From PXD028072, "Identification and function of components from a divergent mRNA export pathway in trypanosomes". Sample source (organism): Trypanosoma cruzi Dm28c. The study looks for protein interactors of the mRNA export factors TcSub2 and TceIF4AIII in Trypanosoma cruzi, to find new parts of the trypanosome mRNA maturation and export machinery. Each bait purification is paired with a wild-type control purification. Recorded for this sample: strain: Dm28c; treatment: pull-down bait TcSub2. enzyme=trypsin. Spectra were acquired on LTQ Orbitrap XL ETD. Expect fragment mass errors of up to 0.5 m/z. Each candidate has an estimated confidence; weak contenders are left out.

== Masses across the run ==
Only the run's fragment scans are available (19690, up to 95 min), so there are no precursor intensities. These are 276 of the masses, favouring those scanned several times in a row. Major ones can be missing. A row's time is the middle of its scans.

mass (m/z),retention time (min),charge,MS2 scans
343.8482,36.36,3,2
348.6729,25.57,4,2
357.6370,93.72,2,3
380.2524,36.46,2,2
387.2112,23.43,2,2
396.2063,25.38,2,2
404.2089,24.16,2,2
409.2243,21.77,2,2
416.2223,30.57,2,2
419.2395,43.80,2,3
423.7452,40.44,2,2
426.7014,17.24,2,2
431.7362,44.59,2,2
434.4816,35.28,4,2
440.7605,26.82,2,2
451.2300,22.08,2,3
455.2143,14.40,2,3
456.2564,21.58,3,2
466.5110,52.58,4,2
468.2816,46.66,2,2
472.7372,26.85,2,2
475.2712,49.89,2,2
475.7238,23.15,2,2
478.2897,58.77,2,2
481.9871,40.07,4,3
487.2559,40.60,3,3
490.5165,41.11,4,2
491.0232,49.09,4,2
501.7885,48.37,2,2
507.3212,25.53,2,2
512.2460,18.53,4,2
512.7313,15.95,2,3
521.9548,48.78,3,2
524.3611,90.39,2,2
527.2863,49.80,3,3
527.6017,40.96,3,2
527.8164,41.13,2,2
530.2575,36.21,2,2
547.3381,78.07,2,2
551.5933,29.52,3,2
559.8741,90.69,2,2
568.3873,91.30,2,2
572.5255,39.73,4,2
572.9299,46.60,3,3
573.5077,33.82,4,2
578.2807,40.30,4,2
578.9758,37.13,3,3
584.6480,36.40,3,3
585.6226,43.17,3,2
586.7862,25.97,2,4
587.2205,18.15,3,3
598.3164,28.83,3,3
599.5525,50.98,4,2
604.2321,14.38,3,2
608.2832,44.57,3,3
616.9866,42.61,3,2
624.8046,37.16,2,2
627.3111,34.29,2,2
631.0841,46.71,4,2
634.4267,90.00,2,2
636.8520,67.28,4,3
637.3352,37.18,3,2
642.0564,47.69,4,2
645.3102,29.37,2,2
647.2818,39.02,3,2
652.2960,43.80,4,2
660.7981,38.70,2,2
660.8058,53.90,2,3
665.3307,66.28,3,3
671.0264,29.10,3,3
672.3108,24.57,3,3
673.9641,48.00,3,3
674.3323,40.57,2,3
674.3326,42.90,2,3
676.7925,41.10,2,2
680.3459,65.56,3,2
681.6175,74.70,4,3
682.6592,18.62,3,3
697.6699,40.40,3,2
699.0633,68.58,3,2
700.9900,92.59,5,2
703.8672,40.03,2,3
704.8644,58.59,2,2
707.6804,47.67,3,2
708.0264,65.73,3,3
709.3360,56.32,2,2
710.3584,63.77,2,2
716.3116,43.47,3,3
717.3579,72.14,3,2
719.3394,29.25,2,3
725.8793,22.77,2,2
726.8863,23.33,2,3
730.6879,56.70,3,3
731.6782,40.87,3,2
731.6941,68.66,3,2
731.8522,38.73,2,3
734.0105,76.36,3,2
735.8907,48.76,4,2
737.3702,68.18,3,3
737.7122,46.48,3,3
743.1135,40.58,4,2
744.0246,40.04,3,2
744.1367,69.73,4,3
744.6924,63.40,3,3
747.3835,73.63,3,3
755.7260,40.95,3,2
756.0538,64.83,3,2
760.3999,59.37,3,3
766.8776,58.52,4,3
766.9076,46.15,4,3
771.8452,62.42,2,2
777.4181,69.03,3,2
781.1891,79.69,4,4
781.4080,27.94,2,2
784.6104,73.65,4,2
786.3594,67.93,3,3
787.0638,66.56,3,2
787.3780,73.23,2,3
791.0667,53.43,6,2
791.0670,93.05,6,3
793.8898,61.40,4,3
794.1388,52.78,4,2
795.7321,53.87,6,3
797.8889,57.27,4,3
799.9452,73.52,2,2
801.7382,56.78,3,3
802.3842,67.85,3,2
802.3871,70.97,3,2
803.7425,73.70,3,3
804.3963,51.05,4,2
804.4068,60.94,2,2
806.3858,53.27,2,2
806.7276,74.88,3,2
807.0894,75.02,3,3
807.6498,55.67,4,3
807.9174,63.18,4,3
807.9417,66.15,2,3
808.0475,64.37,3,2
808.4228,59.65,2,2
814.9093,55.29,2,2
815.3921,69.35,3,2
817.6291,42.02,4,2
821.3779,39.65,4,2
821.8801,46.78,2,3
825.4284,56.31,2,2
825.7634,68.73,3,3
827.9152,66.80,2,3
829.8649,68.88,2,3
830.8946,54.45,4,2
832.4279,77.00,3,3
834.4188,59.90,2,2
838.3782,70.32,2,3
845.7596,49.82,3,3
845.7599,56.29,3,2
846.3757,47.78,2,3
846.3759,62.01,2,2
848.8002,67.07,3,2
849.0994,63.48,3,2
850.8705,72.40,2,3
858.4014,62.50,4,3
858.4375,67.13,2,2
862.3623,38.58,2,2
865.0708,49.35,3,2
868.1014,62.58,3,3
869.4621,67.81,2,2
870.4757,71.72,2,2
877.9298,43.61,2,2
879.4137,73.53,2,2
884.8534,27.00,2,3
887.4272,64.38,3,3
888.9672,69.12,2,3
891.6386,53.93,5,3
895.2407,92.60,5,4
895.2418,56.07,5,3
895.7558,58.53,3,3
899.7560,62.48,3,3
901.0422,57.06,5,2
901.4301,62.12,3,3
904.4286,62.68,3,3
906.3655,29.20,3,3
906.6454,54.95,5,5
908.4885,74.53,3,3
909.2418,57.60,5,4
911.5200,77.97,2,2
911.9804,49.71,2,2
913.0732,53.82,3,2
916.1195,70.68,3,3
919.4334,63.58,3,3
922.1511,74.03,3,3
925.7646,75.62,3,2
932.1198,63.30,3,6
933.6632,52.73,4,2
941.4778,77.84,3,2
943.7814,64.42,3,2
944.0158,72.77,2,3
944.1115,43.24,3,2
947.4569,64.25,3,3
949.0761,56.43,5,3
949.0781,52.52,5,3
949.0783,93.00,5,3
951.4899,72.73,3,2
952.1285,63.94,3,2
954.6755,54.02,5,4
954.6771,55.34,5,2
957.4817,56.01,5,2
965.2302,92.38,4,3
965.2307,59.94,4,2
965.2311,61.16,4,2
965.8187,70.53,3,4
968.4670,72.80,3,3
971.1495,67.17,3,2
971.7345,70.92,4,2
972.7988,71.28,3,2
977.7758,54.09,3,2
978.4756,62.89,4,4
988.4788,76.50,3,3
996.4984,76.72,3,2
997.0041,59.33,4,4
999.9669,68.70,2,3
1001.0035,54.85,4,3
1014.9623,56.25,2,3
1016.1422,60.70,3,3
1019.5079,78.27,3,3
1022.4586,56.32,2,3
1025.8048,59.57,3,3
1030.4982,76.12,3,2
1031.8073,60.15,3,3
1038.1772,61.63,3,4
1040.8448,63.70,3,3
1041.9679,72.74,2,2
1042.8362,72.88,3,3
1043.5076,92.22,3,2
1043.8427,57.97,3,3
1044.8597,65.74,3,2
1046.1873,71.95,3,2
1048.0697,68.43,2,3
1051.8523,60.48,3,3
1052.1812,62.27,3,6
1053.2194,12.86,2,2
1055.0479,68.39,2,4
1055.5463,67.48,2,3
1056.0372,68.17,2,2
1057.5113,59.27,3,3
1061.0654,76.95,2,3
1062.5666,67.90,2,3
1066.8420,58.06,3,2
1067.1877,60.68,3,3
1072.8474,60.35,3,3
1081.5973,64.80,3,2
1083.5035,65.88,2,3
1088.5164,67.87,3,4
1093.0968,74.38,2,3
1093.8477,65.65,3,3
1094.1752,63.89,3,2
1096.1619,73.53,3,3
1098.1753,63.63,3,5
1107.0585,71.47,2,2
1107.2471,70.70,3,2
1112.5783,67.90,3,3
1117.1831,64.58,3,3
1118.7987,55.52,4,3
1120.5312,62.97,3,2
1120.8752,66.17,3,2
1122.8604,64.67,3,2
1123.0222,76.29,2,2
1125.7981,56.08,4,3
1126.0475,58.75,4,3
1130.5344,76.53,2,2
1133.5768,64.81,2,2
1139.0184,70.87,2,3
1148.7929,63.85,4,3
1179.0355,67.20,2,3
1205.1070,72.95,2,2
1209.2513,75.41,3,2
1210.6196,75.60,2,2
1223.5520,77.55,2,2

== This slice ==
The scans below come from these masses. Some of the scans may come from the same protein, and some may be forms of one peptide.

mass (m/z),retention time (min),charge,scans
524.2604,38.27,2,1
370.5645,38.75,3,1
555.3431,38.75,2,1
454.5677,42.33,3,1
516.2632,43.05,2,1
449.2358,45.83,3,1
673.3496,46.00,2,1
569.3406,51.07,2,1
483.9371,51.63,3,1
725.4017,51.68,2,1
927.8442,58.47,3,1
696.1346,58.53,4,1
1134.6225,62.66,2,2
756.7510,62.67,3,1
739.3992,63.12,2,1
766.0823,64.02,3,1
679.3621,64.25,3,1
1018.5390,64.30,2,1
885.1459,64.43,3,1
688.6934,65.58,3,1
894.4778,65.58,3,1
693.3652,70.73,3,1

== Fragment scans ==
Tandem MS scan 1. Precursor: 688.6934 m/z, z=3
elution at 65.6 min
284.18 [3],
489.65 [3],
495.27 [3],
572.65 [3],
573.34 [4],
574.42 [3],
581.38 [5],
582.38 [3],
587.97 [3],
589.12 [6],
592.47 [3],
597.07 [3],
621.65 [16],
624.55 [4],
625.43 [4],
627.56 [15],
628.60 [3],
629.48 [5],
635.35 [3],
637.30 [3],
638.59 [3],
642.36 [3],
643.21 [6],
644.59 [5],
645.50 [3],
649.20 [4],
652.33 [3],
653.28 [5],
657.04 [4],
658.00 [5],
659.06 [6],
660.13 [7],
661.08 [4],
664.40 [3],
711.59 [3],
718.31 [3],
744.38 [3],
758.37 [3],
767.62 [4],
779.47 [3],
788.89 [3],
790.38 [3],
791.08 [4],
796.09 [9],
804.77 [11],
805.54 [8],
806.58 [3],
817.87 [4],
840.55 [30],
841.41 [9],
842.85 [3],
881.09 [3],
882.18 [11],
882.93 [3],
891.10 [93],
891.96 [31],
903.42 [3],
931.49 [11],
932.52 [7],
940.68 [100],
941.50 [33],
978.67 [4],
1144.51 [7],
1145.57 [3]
Best match: unidentified

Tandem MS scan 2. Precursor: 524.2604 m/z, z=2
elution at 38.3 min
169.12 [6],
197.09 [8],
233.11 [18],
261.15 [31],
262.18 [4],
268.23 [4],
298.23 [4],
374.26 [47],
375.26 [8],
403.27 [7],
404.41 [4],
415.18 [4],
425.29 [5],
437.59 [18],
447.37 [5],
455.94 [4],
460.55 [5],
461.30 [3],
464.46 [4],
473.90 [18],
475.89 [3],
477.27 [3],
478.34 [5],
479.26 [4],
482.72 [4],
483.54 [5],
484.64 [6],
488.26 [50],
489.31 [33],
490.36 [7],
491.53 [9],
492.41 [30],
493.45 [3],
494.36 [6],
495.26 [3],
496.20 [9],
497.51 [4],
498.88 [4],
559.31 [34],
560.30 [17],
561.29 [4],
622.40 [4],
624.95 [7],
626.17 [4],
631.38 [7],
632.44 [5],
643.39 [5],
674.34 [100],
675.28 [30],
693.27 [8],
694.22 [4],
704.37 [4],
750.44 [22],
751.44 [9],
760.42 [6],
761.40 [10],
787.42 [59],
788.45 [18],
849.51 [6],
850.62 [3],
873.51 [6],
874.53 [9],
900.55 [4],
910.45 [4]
Best match: M(+15.99)LLDAPTDR
Est. probability: 0.99
Alternatives: none in contention
Source protein: Uncharacterized protein (C4B63_268g10, A0A2V2UI68)
Annotation:
233.11 a2
261.15 b2
374.26 b3
375.26 b3 13C
461.30 a4
488.26 y4
559.31 y5
560.30 b5
561.29 b5 13C
674.34 y6
675.28 y6 13C
787.42 y7
788.45 y7 13C
873.51 b8
900.55 y8

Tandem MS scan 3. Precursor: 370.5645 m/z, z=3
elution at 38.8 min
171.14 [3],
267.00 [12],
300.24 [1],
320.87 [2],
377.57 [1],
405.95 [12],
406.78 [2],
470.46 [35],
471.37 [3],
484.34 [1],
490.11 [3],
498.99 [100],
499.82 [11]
Best match: IGEGIRPLVR
Est. probability: 0.99
Alternatives: none in contention
Source protein: Uncharacterized protein (C4B63_268g10, A0A2V2UI68)
Annotation:
171.14 b2
300.24 b3
405.95 y7^2+
470.46 y8^2+
490.11 y9-18^2+
498.99 y9^2+

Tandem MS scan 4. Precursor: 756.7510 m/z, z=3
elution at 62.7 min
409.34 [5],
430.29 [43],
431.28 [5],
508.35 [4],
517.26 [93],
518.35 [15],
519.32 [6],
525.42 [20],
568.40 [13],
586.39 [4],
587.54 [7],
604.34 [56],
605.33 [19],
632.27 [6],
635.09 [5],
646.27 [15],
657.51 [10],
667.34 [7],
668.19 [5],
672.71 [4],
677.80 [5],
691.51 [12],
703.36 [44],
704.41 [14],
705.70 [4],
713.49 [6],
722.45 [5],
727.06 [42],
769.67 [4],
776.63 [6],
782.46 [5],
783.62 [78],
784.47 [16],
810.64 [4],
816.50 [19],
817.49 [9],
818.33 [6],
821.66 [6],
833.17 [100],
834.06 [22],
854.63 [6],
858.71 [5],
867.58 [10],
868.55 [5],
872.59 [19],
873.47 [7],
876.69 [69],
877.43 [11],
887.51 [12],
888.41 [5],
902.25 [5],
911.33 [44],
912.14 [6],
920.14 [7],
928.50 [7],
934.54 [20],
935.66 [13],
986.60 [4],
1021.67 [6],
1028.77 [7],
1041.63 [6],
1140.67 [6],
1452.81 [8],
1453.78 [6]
Best match: LVAQLPQALSTC(+57.02)VAIVSSPSAR
Est. probability: 0.99
Alternatives: none in contention
Source protein: a variant or close relative of Uncharacterized protein (C4B63_268g10, A0A2V2UI68)
Annotation:
430.29 y4
431.28 y4 13C
508.35 b5-17
517.26 y5
518.35 y5 13C
525.42 b5
586.39 y6-18
604.34 y6
605.33 y6 13C
691.51 b13^2+
703.36 y7
704.41 y7 13C
722.45 a7
727.06 b14^2+
783.62 b15^2+
816.50 y8
817.49 y8 13C
833.17 b16^2+
867.58 b17-18^2+
872.59 y17^2+
876.69 b17^2+
887.51 y9
888.41 y9 13C
911.33 b18-18^2+
934.54 b9
935.66 b9 13C
986.60 y10
1021.67 b10
1028.77 y20^2+
1452.81 b14
1453.78 b14 13C

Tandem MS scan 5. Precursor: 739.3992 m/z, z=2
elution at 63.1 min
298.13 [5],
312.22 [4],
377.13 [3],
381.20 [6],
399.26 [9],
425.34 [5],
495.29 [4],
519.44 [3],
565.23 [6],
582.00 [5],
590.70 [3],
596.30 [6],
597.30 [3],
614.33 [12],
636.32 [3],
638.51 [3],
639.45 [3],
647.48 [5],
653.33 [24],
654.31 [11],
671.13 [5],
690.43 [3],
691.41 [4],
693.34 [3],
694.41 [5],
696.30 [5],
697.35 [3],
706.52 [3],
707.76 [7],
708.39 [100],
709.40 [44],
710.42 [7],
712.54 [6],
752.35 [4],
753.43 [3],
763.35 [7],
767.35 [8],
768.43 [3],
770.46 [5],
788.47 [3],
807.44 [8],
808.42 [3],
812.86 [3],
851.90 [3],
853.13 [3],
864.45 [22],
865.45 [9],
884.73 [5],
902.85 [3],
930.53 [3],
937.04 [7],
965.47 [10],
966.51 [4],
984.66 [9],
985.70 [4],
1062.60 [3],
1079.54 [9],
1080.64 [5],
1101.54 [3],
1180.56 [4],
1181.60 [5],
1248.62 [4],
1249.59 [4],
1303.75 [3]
Best match: (+27.99)-GVLTNTGVPWLHR
Est. probability: 0.85
Alternatives: none of these, 0.15
Source protein: Uncharacterized protein (C4B63_268g10, A0A2V2UI68)
Annotation:
298.13 b3
312.22 y2
381.20 b4-18
399.26 b4
425.34 y3
495.29 b5-18
596.30 b6-18
614.33 b6
647.48 y11^2+
653.33 b7-18
690.43 y5-18
691.41 y5-17
708.39 y5
709.40 y5 13C
752.35 b8-18
770.46 b8
807.44 y6
808.42 y6 13C
864.45 y7
865.45 y7 13C
965.47 y8
966.51 y8 13C
1062.60 y9-17
1079.54 y9
1080.64 y9 13C
1180.56 y10
1303.75 b12

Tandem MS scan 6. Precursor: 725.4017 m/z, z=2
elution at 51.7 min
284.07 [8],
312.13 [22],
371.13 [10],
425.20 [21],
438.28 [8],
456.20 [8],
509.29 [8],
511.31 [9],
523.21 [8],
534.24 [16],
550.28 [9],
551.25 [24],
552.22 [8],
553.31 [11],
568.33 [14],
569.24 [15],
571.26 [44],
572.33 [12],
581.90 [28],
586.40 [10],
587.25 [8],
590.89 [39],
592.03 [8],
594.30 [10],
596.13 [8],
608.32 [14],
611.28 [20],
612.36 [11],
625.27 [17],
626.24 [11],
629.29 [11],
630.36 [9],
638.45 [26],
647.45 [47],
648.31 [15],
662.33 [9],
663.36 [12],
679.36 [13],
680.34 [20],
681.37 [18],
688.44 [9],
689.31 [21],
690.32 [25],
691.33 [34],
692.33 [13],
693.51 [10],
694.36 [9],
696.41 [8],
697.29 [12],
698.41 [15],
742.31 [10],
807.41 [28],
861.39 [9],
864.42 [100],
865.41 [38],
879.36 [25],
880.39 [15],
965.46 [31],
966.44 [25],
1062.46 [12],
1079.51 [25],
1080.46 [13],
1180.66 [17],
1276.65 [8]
Compared with scan 5, this peptide measures about 27.99 Da lighter. The peaks in common include scan 5's y2, y3, y6, y7, y8, y9, y10 and y11^2+. Shifted by that mass: scan 5's b4 to 371.13, b6 to 586.40, b8 to 742.31.
Best match: GVLTNTGVPWLHR
Est. probability: 0.99
Alternatives: none in contention
Source protein: Uncharacterized protein (C4B63_268g10, A0A2V2UI68)
Annotation:
312.13 y2
371.13 b4
425.20 y3
568.33 b6-18
569.24 b6-17
586.40 b6
590.89 y10^2+
594.30 y4-17
611.28 y4
625.27 b7-18
638.45 b12^2+ or y11-18^2+
647.45 y11^2+
690.32 y5-18
691.33 y5-17
692.33 y5-17 13C
742.31 b8
807.41 y6
864.42 y7
865.41 y7 13C
965.46 y8
1062.46 y9-17
1079.51 y9
1080.46 y9 13C
1180.66 y10
1276.65 y11-17

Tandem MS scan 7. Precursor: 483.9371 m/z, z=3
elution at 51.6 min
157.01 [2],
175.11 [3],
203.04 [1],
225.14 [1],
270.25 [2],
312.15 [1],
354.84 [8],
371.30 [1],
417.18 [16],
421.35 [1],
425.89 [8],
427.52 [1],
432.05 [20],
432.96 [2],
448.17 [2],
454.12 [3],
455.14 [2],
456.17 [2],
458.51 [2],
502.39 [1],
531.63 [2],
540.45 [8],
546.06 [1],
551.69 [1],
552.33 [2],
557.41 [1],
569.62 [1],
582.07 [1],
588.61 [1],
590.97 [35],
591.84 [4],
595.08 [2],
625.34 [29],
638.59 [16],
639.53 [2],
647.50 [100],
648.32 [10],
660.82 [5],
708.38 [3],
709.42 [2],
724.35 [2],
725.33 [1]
Against scan 5, the neutral mass is about 27.99 Da lighter. The peaks in common include that scan's y5 and y11^2+. Shifted by that mass: scan 5's b3 to 270.25.
Best match: GVLTNTGVPWLHR
Est. probability: 0.99
Alternatives: none in contention
Source protein: Uncharacterized protein (C4B63_268g10, A0A2V2UI68)
Annotation:
175.11 y1
270.25 b3
354.84 y5^2+ or y9-18^3+
432.05 y11^3+
540.45 y9^2+
590.97 y10^2+
625.34 b7-18
638.59 b12^2+ or y11-18^2+
647.50 y11^2+
708.38 y5
709.42 y5 13C

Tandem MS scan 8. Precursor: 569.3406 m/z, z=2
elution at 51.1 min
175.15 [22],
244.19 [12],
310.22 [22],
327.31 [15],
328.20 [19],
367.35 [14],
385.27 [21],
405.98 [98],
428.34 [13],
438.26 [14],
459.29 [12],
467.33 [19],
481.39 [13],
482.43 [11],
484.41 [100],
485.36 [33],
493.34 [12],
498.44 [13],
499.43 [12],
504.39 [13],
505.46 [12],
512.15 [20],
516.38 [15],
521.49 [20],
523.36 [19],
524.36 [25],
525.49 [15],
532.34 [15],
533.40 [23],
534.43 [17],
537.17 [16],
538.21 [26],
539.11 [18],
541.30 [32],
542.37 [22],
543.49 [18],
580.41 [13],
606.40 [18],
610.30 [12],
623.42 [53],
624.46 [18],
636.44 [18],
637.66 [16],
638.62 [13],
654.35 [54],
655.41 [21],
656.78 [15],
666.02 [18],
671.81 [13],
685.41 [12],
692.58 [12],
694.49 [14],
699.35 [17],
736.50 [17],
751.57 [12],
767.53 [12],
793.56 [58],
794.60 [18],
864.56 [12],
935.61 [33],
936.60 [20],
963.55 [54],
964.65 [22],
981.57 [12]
Best match: (+27.99)-IGEGIRPLVR
Est. probability: 0.90
Alternatives: none in contention
Source protein: Uncharacterized protein (C4B63_268g10, A0A2V2UI68)
Annotation:
175.15 y1
310.22 b3-18
328.20 b3
385.27 b4
405.98 y7^2+
467.33 y4-17
484.41 y4
485.36 y4 13C
623.42 y5-17
624.46 y5-17 13C
636.44 b6-18
654.35 b6
655.41 b6 13C
736.50 y6-17
751.57 b7
793.56 y7-17
794.60 y7-17 13C
864.56 b8
963.55 b9
964.65 b9 13C

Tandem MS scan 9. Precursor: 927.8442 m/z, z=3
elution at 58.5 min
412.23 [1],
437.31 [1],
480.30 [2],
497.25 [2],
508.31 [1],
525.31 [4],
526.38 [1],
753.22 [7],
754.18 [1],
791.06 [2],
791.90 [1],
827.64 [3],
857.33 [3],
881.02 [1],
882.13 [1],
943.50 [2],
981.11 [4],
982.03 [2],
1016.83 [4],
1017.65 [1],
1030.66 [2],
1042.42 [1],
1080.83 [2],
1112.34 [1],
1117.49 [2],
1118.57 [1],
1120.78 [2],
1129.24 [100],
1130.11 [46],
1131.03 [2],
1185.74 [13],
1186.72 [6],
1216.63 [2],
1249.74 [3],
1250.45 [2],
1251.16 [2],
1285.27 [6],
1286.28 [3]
Best match: LVAQLPQALSTC(+57.02)VAIVSSPSAQDGLKK
Est. probability: 0.90
Alternatives: none in contention
Source protein: Uncharacterized protein (C4B63_268g10, A0A2V2UI68)
Annotation:
412.23 b4
525.31 b5
526.38 b5 13C
753.22 y22^3+
791.06 y23^3+
857.33 y25^3+
943.50 y9
981.11 y19^2+
1016.83 y20^2+
1030.66 y10
1080.83 y21^2+
1117.49 y11
1118.57 y11 13C
1129.24 y22^2+
1185.74 y23^2+
1249.74 y24^2+
1285.27 y25^2+

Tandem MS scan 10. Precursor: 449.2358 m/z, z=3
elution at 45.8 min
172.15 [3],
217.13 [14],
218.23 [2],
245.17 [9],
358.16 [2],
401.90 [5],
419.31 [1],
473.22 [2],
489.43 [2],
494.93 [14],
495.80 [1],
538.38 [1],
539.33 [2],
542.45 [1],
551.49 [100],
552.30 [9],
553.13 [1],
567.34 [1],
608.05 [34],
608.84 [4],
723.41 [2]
Best match: MLLDAPTDRWK
Est. probability: 0.99
Alternatives: none in contention
Source protein: Uncharacterized protein (C4B63_268g10, A0A2V2UI68)
Annotation:
217.13 a2
245.17 b2
358.16 b3
401.90 y6^2+
494.93 y8^2+
551.49 y9^2+
608.05 y10^2+

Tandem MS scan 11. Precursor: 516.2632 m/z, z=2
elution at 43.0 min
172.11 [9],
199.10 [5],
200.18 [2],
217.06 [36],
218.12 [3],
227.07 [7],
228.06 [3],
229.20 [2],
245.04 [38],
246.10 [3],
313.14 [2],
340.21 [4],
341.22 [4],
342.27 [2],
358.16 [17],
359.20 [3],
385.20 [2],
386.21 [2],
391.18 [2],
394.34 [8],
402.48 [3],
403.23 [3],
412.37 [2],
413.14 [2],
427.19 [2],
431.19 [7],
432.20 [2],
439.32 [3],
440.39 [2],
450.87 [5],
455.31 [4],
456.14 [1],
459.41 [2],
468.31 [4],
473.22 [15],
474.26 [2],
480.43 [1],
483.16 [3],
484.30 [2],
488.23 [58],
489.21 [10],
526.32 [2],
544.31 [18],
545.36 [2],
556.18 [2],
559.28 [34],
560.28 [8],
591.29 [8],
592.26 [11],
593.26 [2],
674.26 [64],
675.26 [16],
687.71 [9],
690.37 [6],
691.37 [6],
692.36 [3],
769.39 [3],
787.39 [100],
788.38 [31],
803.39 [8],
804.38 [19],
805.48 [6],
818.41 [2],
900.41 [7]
Relative to scan 2, the neutral mass is about 15.99 Da lighter. Shared peaks include scan 2's y4, y5, y6, y7 and y8. Shifted by that mass: that scan's b2 to 245.04, b3 to 358.16, b5 to 544.31.
Best match: MLLDAPTDR
Est. probability: 0.99
Alternatives: none in contention
Source protein: Uncharacterized protein (C4B63_268g10, A0A2V2UI68)
Annotation:
217.06 a2
227.07 b2-18
245.04 b2
340.21 b3-18
358.16 b3
359.20 b3 13C
391.18 y3
394.34 y7^2+
450.87 y8^2+
455.31 b4-18
456.14 b4-18 13C
473.22 b4
474.26 b4 13C
488.23 y4
489.21 y4 13C
526.32 b5-18
544.31 b5
545.36 b5 13C
559.28 y5
560.28 y5 13C
674.26 y6
675.26 y6 13C
769.39 y7-18
787.39 y7
788.38 y7 13C
900.41 y8

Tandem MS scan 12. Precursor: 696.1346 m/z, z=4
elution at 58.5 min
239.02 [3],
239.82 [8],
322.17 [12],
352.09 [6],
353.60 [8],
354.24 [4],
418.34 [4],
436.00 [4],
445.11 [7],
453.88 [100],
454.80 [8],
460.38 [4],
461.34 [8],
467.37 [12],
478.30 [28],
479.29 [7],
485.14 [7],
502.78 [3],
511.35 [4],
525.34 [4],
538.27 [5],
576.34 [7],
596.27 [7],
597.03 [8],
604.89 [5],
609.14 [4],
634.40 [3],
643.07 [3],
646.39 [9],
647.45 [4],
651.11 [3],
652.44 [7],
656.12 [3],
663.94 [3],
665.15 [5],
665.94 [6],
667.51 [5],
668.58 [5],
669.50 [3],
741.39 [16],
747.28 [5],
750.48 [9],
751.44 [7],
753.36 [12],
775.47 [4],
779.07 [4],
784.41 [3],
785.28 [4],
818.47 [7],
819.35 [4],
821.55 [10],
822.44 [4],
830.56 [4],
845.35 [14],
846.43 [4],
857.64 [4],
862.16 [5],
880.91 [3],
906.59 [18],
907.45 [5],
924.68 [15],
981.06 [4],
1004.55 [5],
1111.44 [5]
Same neutral mass as scan 9, in a different charge state and at about the same time. Recurring here: scan 9's b5, y19^2+ and y22^3+.
Best match: LVAQLPQALSTC(+57.02)VAIVSSPSAQDGLKK
Est. probability: 0.90
Alternatives: none in contention
Source protein: Uncharacterized protein (C4B63_268g10, A0A2V2UI68)
Annotation:
525.34 b5
741.39 y7-18 or y15-18^2+
750.48 b7 or y15^2+
753.36 y22^3+
821.55 b8
822.44 b8 13C
830.56 y16^2+
906.59 a9
924.68 y18^2+
981.06 y19^2+

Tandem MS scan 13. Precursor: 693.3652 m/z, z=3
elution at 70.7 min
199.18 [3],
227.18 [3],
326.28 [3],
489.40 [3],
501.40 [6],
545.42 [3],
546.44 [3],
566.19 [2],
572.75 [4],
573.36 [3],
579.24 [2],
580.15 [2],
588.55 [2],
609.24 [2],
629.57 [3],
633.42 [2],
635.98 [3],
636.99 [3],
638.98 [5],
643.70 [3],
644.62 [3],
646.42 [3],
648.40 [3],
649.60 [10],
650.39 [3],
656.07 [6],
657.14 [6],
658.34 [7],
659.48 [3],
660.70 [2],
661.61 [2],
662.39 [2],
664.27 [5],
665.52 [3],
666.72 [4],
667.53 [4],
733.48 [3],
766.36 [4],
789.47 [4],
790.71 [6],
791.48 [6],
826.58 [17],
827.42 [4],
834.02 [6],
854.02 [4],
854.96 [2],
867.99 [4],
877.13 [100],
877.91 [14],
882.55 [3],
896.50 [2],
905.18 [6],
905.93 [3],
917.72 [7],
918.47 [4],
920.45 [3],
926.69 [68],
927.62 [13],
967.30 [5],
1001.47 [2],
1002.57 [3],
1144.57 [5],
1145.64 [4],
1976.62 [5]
Best match: (+42.01)-ALVTASVHLPEEWDDILK
Est. probability: 0.35
Alternatives: none of these, 0.65
Source protein: Uncharacterized protein (C4B63_268g10, A0A2V2UI68), if the peptide is right
Annotation:
199.18 a2
227.18 b2
326.28 b3
572.75 y9^2+
629.57 y10^2+
649.60 y17-18^3+
789.47 y6
826.58 y14^2+
877.13 y15^2+
918.47 y7
926.69 y16^2+
1144.57 y9
1145.64 y9 13C

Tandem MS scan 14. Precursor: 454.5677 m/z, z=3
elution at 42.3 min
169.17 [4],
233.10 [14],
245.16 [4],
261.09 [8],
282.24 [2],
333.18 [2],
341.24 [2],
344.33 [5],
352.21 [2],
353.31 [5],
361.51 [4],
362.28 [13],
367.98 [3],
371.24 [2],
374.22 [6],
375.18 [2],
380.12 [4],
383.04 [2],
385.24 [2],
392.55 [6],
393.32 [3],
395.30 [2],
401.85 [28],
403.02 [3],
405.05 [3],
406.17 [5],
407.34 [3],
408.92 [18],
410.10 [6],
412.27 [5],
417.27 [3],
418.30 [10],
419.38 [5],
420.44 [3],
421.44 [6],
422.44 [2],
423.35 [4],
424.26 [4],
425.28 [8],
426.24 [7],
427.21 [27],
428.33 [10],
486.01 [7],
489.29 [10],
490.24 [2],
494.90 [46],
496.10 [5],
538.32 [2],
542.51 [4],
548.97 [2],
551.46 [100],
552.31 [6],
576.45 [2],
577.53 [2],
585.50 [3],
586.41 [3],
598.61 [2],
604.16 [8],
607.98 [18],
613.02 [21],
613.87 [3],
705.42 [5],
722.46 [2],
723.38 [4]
Relative to scan 10, this peptide measures about 16.00 Da heavier. The peaks in common include scan 10's y6^2+, y8^2+, y9^2+ and y10^2+. Shifted by that mass: scan 10's b2 to 261.09, b3 to 374.22.
Best match: M(+15.99)LLDAPTDRWK
Est. probability: 0.99
Alternatives: none in contention
Source protein: Uncharacterized protein (C4B63_268g10, A0A2V2UI68)
Annotation:
233.10 a2
261.09 b2
333.18 y2
374.22 b3
401.85 y6^2+
489.29 y3 or b4
494.90 y8^2+
551.46 y9^2+
607.98 y10^2+
705.42 y5

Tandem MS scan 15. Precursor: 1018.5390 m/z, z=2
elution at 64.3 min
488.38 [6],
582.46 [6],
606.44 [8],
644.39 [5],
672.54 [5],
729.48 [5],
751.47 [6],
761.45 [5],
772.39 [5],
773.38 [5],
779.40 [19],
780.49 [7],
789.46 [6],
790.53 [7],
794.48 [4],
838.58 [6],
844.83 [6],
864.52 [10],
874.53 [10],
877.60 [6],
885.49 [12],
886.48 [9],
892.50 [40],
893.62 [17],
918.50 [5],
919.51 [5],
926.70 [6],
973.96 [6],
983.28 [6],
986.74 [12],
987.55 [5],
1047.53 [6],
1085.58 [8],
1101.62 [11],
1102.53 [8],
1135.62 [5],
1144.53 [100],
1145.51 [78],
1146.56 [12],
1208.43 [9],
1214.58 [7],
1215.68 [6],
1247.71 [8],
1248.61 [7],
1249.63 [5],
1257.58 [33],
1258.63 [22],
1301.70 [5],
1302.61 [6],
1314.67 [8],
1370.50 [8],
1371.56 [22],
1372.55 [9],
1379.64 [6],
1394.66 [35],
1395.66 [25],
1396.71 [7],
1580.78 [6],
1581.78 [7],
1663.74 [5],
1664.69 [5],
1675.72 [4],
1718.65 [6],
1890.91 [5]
Best match: ALVTASVHLPEEWDDILK
Est. probability: 0.99
Alternatives: none in contention
Source protein: Uncharacterized protein (C4B63_268g10, A0A2V2UI68)
Annotation:
488.38 y4
751.47 a8
761.45 b8-18
772.39 y6-17
779.40 b8
780.49 b8 13C
789.46 y6
864.52 a9
874.53 b9-18
892.50 b9
893.62 b9 13C
918.50 y7
926.70 y16^2+
1047.53 y8
1144.53 y9
1145.51 y9 13C
1247.71 b12
1248.61 b12 13C
1257.58 y10
1258.63 y10 13C
1394.66 y11
1395.66 y11 13C
1580.78 y13
1581.78 y13 13C
1663.74 b15
1664.69 b15 13C

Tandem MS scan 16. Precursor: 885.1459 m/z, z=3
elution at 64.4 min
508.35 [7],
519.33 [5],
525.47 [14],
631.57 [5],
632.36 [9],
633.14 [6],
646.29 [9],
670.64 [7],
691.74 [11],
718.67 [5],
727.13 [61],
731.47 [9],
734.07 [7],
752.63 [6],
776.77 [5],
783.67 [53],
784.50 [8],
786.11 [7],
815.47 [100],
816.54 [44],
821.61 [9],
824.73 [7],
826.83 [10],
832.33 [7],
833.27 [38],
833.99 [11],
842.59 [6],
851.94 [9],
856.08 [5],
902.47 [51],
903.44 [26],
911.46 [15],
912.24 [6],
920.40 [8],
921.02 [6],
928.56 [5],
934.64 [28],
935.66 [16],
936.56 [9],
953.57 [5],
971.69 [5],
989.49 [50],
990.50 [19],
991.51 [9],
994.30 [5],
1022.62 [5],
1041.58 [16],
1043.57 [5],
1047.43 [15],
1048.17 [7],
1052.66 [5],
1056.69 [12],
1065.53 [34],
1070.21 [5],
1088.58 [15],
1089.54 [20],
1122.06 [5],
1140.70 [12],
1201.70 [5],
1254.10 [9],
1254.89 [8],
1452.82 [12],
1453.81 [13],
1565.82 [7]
Relative to scan 9, this peptide measures about 128.09 Da lighter. The peaks in common include scan 9's b5. Moved by the same mass, divided by the ion's charge: scan 9's y9 to 815.47 (y8 here), y10 to 902.47 (y9 here), y11 to 989.49 (y10 here), y22^2+ to 1065.53 (y21^2+ here).
Best match: LVAQLPQALSTC(+57.02)VAIVSSPSAQDGLK
Est. probability: 0.90
Alternatives: none in contention
Source protein: Uncharacterized protein (C4B63_268g10, A0A2V2UI68)
Annotation:
508.35 b5-17
525.47 b5
691.74 b13^2+
727.13 b14^2+
783.67 b15^2+
815.47 y8
816.54 y8 13C
821.61 b8
833.27 b16^2+
902.47 y9
903.44 y9 13C
934.64 b9
935.66 b9 13C
989.49 y10
990.50 y10 13C
1047.43 b21^2+
1065.53 y21^2+
1088.58 y11
1201.70 y12
1254.10 b25^2+
1452.82 b14
1453.81 b14 13C
1565.82 b15

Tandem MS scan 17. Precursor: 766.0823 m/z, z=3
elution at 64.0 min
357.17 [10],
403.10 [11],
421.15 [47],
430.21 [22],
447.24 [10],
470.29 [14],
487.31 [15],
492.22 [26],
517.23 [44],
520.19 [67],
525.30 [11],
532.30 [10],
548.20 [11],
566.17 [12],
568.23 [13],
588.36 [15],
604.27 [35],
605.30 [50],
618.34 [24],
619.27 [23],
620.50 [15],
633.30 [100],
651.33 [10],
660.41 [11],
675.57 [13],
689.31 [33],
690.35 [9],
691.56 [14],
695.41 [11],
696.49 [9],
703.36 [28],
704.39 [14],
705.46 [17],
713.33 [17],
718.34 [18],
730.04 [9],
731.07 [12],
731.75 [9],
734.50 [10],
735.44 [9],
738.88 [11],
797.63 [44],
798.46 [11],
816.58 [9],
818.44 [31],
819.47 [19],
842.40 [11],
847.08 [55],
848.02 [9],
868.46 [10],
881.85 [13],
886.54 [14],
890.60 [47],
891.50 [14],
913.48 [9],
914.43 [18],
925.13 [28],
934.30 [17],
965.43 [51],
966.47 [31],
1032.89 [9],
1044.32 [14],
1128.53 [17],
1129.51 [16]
Best match: LVAQLPQALS(+27.99)TC(+57.02)VAIVSSPSAR
Est. probability: 0.20
Alternatives: LVAQLPQALST(+27.99)C(+57.02)VAIVSSPSAR, 0.15; none of these, 0.65
Source protein: a variant or close relative of Uncharacterized protein (C4B63_268g10, A0A2V2UI68), if the peptide is right
Annotation, taking the likeliest candidate:
430.21 y4
517.23 y5
525.30 b5
604.27 y6
605.30 b6-17
703.36 y7
704.39 y7 13C
705.46 b13^2+
738.88 y14^2+
797.63 b15^2+
847.08 b16^2+
886.54 y17^2+
890.60 b17^2+
925.13 b18-18^2+

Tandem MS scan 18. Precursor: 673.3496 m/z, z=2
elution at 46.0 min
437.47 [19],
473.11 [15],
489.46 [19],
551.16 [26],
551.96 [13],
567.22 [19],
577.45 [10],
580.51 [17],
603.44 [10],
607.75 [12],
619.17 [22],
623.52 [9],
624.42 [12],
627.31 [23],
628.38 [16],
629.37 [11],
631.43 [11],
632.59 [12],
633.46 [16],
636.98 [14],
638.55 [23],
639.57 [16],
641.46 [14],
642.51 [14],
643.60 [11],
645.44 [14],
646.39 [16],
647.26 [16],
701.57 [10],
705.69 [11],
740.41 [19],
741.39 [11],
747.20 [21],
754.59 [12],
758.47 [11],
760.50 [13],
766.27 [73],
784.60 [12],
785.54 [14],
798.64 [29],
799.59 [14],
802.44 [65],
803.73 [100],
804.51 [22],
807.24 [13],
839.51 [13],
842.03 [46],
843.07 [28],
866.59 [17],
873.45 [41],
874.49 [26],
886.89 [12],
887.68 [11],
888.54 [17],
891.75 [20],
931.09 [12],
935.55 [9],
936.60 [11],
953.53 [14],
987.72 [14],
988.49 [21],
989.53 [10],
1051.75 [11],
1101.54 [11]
Relative to scan 11, this peptide measures about 314.17 Da heavier. Shared peaks include scan 11's b4. Moved by the same mass: scan 11's y4 to 802.44 (y6 here), y5 to 873.45 (y7 here), y6 to 988.49 (y8 here), y7 to 1101.54 (y9 here).
Best match: MLLDAPTDRWK
Est. probability: 0.99
Alternatives: none in contention
Source protein: Uncharacterized protein (C4B63_268g10, A0A2V2UI68)
Annotation:
437.47 y7^2+
473.11 b4
489.46 y3
641.46 b6
802.44 y6
839.51 b8-18
873.45 y7
874.49 y7 13C
988.49 y8
989.53 y8 13C
1101.54 y9

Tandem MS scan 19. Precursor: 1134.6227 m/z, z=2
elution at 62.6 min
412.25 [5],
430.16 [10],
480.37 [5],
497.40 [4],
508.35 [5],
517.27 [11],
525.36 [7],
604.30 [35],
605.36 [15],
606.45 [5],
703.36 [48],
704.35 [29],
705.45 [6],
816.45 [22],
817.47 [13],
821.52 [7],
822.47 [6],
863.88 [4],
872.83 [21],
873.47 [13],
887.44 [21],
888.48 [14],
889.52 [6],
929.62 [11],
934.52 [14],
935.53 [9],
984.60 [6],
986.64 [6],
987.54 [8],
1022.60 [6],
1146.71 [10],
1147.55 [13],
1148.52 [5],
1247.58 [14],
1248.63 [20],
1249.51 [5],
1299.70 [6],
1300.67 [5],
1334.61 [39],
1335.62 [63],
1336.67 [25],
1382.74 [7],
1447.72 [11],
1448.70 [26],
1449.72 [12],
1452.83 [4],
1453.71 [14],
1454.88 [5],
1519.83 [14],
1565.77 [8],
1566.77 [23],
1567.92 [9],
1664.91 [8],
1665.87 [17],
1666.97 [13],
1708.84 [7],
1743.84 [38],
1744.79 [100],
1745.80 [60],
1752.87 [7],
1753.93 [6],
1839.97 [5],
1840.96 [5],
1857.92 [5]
The same neutral mass as scan 4, at another charge and at about the same time. The peaks in common include that scan's y4, y5, y6, y7, y8, y9, y10 and y17^2+.
Best match: LVAQLPQALSTC(+57.02)VAIVSSPSAR
Est. probability: 0.99
Alternatives: none in contention
Source protein: a variant or close relative of Uncharacterized protein (C4B63_268g10, A0A2V2UI68)
Annotation:
412.25 b4
430.16 y4
497.40 a5
508.35 b5-17
517.27 y5
525.36 b5
604.30 y6
703.36 y7
704.35 y7 13C
816.45 y8
817.47 y8 13C
821.52 b8
872.83 y17^2+
887.44 y9
888.48 y9 13C
934.52 b9
935.53 b9 13C
986.64 y10
1146.71 y11
1247.58 y12
1334.61 y13
1447.72 y14
1452.83 b14
1565.77 b15
1664.91 b16
1743.84 y17
1839.97 y18-17
1840.96 y18-17 13C

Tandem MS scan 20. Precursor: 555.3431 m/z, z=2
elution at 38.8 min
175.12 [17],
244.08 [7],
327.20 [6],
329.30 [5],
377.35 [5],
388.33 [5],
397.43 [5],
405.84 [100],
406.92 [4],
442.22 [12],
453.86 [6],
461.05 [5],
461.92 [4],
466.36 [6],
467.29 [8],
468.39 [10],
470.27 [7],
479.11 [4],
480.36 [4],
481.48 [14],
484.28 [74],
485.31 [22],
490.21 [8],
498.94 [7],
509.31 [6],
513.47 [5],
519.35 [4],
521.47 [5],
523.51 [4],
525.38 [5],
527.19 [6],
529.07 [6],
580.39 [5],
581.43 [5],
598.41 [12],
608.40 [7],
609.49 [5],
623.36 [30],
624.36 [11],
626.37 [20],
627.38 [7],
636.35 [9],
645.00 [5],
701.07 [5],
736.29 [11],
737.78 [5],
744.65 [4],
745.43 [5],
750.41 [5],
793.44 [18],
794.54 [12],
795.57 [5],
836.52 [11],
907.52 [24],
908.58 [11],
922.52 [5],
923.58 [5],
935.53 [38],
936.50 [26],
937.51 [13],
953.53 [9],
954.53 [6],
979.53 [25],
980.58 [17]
Compared with scan 8, this peptide measures about 27.99 Da lighter. Shared peaks include that scan's y1, y4 and y7^2+. Shifted by that mass: that scan's b6 to 626.37, b8 to 836.52, b9 to 935.53.
Best match: IGEGIRPLVR
Est. probability: 0.99
Alternatives: none in contention
Source protein: Uncharacterized protein (C4B63_268g10, A0A2V2UI68)
Annotation:
175.12 y1
377.35 y6^2+
405.84 y7^2+
442.22 a5
466.36 y4-18
467.29 y4-17
468.39 b9^2+
470.27 b5
484.28 y4
485.31 y4 13C
498.94 y9^2+
598.41 a6
608.40 b6-18
623.36 y5-17
624.36 y5-17 13C
626.37 b6
627.38 b6 13C
793.44 y7-17
794.54 y7-17 13C
836.52 b8
922.52 y8-17
935.53 b9
936.50 b9 13C
979.53 y9-17
980.58 y9-17 13C

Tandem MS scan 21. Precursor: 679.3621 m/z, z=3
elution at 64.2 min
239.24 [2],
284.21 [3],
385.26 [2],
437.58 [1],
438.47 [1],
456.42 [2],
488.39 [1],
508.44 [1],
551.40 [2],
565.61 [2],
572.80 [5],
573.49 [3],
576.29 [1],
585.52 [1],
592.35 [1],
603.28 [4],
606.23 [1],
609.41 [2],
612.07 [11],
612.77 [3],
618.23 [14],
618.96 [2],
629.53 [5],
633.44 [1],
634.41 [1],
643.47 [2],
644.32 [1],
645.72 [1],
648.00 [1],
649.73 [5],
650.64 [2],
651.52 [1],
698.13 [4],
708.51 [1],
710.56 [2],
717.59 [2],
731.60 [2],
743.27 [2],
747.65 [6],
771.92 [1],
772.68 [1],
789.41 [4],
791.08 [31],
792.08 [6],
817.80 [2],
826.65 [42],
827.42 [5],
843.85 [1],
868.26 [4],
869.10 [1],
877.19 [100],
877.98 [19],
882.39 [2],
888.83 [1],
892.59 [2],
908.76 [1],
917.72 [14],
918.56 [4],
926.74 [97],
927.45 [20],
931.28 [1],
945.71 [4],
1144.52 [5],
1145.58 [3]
The same neutral mass as scan 15, in a different charge state and at about the same time. Shared peaks include that scan's y6, y9 and y16^2+.
Best match: ALVTASVHLPEEWDDILK
Est. probability: 0.99
Alternatives: none in contention
Source protein: Uncharacterized protein (C4B63_268g10, A0A2V2UI68)
Annotation:
284.21 b3
572.80 y9^2+
603.28 y5
612.07 y16-18^3+
618.23 y16^3+
629.53 y10^2+
698.13 y11^2+
747.65 y12^2+
789.41 y6
791.08 y13^2+
826.65 y14^2+
877.19 y15^2+
917.72 y16-18^2+
926.74 y16^2+
945.71 b17^2+
1144.52 y9
1145.58 y9 13C

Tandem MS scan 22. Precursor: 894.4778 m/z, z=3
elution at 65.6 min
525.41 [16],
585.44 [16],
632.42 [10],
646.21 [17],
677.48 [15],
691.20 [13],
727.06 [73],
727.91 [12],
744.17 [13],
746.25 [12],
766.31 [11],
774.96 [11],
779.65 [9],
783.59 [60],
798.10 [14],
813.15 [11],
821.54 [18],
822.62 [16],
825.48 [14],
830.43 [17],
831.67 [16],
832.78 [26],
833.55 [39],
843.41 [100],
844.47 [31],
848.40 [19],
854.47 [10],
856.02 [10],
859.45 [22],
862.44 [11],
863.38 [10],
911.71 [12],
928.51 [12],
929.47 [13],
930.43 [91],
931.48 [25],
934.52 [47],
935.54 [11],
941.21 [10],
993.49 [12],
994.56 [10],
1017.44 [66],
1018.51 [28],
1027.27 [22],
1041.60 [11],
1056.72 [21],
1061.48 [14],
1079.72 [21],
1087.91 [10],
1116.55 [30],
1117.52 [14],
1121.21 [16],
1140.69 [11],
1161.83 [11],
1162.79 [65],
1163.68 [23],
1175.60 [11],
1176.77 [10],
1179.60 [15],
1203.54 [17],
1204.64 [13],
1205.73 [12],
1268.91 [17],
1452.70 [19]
Best match: LVAQLPQALSTC(+57.02)VAIVSSPS(+27.99)AQDGLK
Est. probability: 0.35
Alternatives: none of these, 0.65
Source protein: Uncharacterized protein (C4B63_268g10, A0A2V2UI68), if the peptide is right
Annotation:
525.41 b5
727.06 b14^2+
746.25 y7
783.59 b15^2+
821.54 b8
843.41 y8
844.47 y8 13C
930.43 y9
931.48 y9 13C
934.52 b9
935.54 b9 13C
1017.44 y10
1018.51 y10 13C
1061.48 b21^2+
1116.55 y11
1117.52 y11 13C
1452.70 b14

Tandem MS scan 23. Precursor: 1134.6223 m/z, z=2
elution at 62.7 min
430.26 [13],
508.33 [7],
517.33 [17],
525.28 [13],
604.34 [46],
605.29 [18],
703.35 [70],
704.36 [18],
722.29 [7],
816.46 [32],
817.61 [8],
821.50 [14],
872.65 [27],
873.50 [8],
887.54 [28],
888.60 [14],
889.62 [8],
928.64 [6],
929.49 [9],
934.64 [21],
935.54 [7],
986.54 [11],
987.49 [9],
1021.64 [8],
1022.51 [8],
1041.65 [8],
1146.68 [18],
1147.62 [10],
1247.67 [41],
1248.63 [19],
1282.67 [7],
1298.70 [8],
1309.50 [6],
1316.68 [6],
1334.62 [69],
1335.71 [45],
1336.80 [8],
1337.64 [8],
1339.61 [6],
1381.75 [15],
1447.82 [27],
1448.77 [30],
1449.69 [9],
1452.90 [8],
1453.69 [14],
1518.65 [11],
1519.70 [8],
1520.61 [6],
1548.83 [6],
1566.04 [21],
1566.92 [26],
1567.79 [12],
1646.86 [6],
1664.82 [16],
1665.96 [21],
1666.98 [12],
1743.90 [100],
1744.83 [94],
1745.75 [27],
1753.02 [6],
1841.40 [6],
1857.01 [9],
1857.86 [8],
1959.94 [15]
The same precursor as scan 19 and at about the same time. Shared peaks include that scan's y9, y10, y11, y12, y13, y14, y17 and y17^2+.
Best match: LVAQLPQALSTC(+57.02)VAIVSSPSAR
Est. probability: 0.99
Alternatives: none in contention
Source protein: a variant or close relative of Uncharacterized protein (C4B63_268g10, A0A2V2UI68)
Annotation:
430.26 y4
508.33 b5-17
517.33 y5
525.28 b5
604.34 y6
605.29 y6 13C
703.35 y7
704.36 y7 13C
816.46 y8
817.61 y8 13C
821.50 b8
872.65 y17^2+
887.54 y9
888.60 y9 13C
929.49 y18^2+
934.64 b9
935.54 b9 13C
986.54 y10
987.49 y10 13C
1021.64 b10
1146.68 y11
1147.62 y11 13C
1247.67 y12
1248.63 y12 13C
1282.67 b12
1316.68 y13-18
1334.62 y13
1335.71 y13 13C
1381.75 b13
1447.82 y14
1448.77 y14 13C
1452.90 b14
1548.83 b15-17
1566.04 b15
1566.92 b15 13C
1664.82 b16
1743.90 y17
1744.83 y17 13C
1857.01 y18
1857.86 y18 13C

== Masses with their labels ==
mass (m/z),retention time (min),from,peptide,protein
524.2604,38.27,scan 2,M(+15.99)LLDAPTDR,Uncharacterized protein (A0A2V2UI68)
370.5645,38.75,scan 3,IGEGIRPLVR,Uncharacterized protein (A0A2V2UI68)
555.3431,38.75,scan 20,IGEGIRPLVR,Uncharacterized protein (A0A2V2UI68)
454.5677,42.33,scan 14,M(+15.99)LLDAPTDRWK,Uncharacterized protein (A0A2V2UI68)
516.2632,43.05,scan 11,MLLDAPTDR,Uncharacterized protein (A0A2V2UI68)
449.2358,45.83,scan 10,MLLDAPTDRWK,Uncharacterized protein (A0A2V2UI68)
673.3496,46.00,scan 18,MLLDAPTDRWK,Uncharacterized protein (A0A2V2UI68)
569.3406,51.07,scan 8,(+27.99)-IGEGIRPLVR,Uncharacterized protein (A0A2V2UI68)
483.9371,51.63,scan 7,GVLTNTGVPWLHR,Uncharacterized protein (A0A2V2UI68)
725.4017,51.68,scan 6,GVLTNTGVPWLHR,Uncharacterized protein (A0A2V2UI68)
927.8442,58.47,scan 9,LVAQLPQALSTC(+57.02)VAIVSSPSAQDGLKK,Uncharacterized protein (A0A2V2UI68)
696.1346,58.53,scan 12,LVAQLPQALSTC(+57.02)VAIVSSPSAQDGLKK,Uncharacterized protein (A0A2V2UI68)
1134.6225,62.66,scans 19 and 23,LVAQLPQALSTC(+57.02)VAIVSSPSAR,a variant or close relative of Uncharacterized protein (A0A2V2UI68)
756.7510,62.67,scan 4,LVAQLPQALSTC(+57.02)VAIVSSPSAR,a variant or close relative of Uncharacterized protein (A0A2V2UI68)
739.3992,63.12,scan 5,(+27.99)-GVLTNTGVPWLHR,Uncharacterized protein (A0A2V2UI68)
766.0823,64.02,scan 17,LVAQLPQALS(+27.99)TC(+57.02)VAIVSSPSAR (only a guess),"a variant or close relative of Uncharacterized protein (A0A2V2UI68), if the peptide is right"
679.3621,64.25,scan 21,ALVTASVHLPEEWDDILK,Uncharacterized protein (A0A2V2UI68)
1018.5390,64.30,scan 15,ALVTASVHLPEEWDDILK,Uncharacterized protein (A0A2V2UI68)
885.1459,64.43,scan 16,LVAQLPQALSTC(+57.02)VAIVSSPSAQDGLK,Uncharacterized protein (A0A2V2UI68)
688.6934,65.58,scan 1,no label,-
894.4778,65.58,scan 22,LVAQLPQALSTC(+57.02)VAIVSSPS(+27.99)AQDGLK (only a guess),"Uncharacterized protein (A0A2V2UI68), if the peptide is right"
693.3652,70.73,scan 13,(+42.01)-ALVTASVHLPEEWDDILK (only a guess),"Uncharacterized protein (A0A2V2UI68), if the peptide is right"

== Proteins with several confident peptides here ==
- Scans 2, 3, 4, 5, 6, 7, 8, 9, 10, 11, 12, 14, 15, 16, 18, 19, 20, 21 and 23: 8 peptides of Uncharacterized protein (C4B63_268g10, A0A2V2UI68) or of its close relatives. Scans 13, 17 and 22 may belong here too.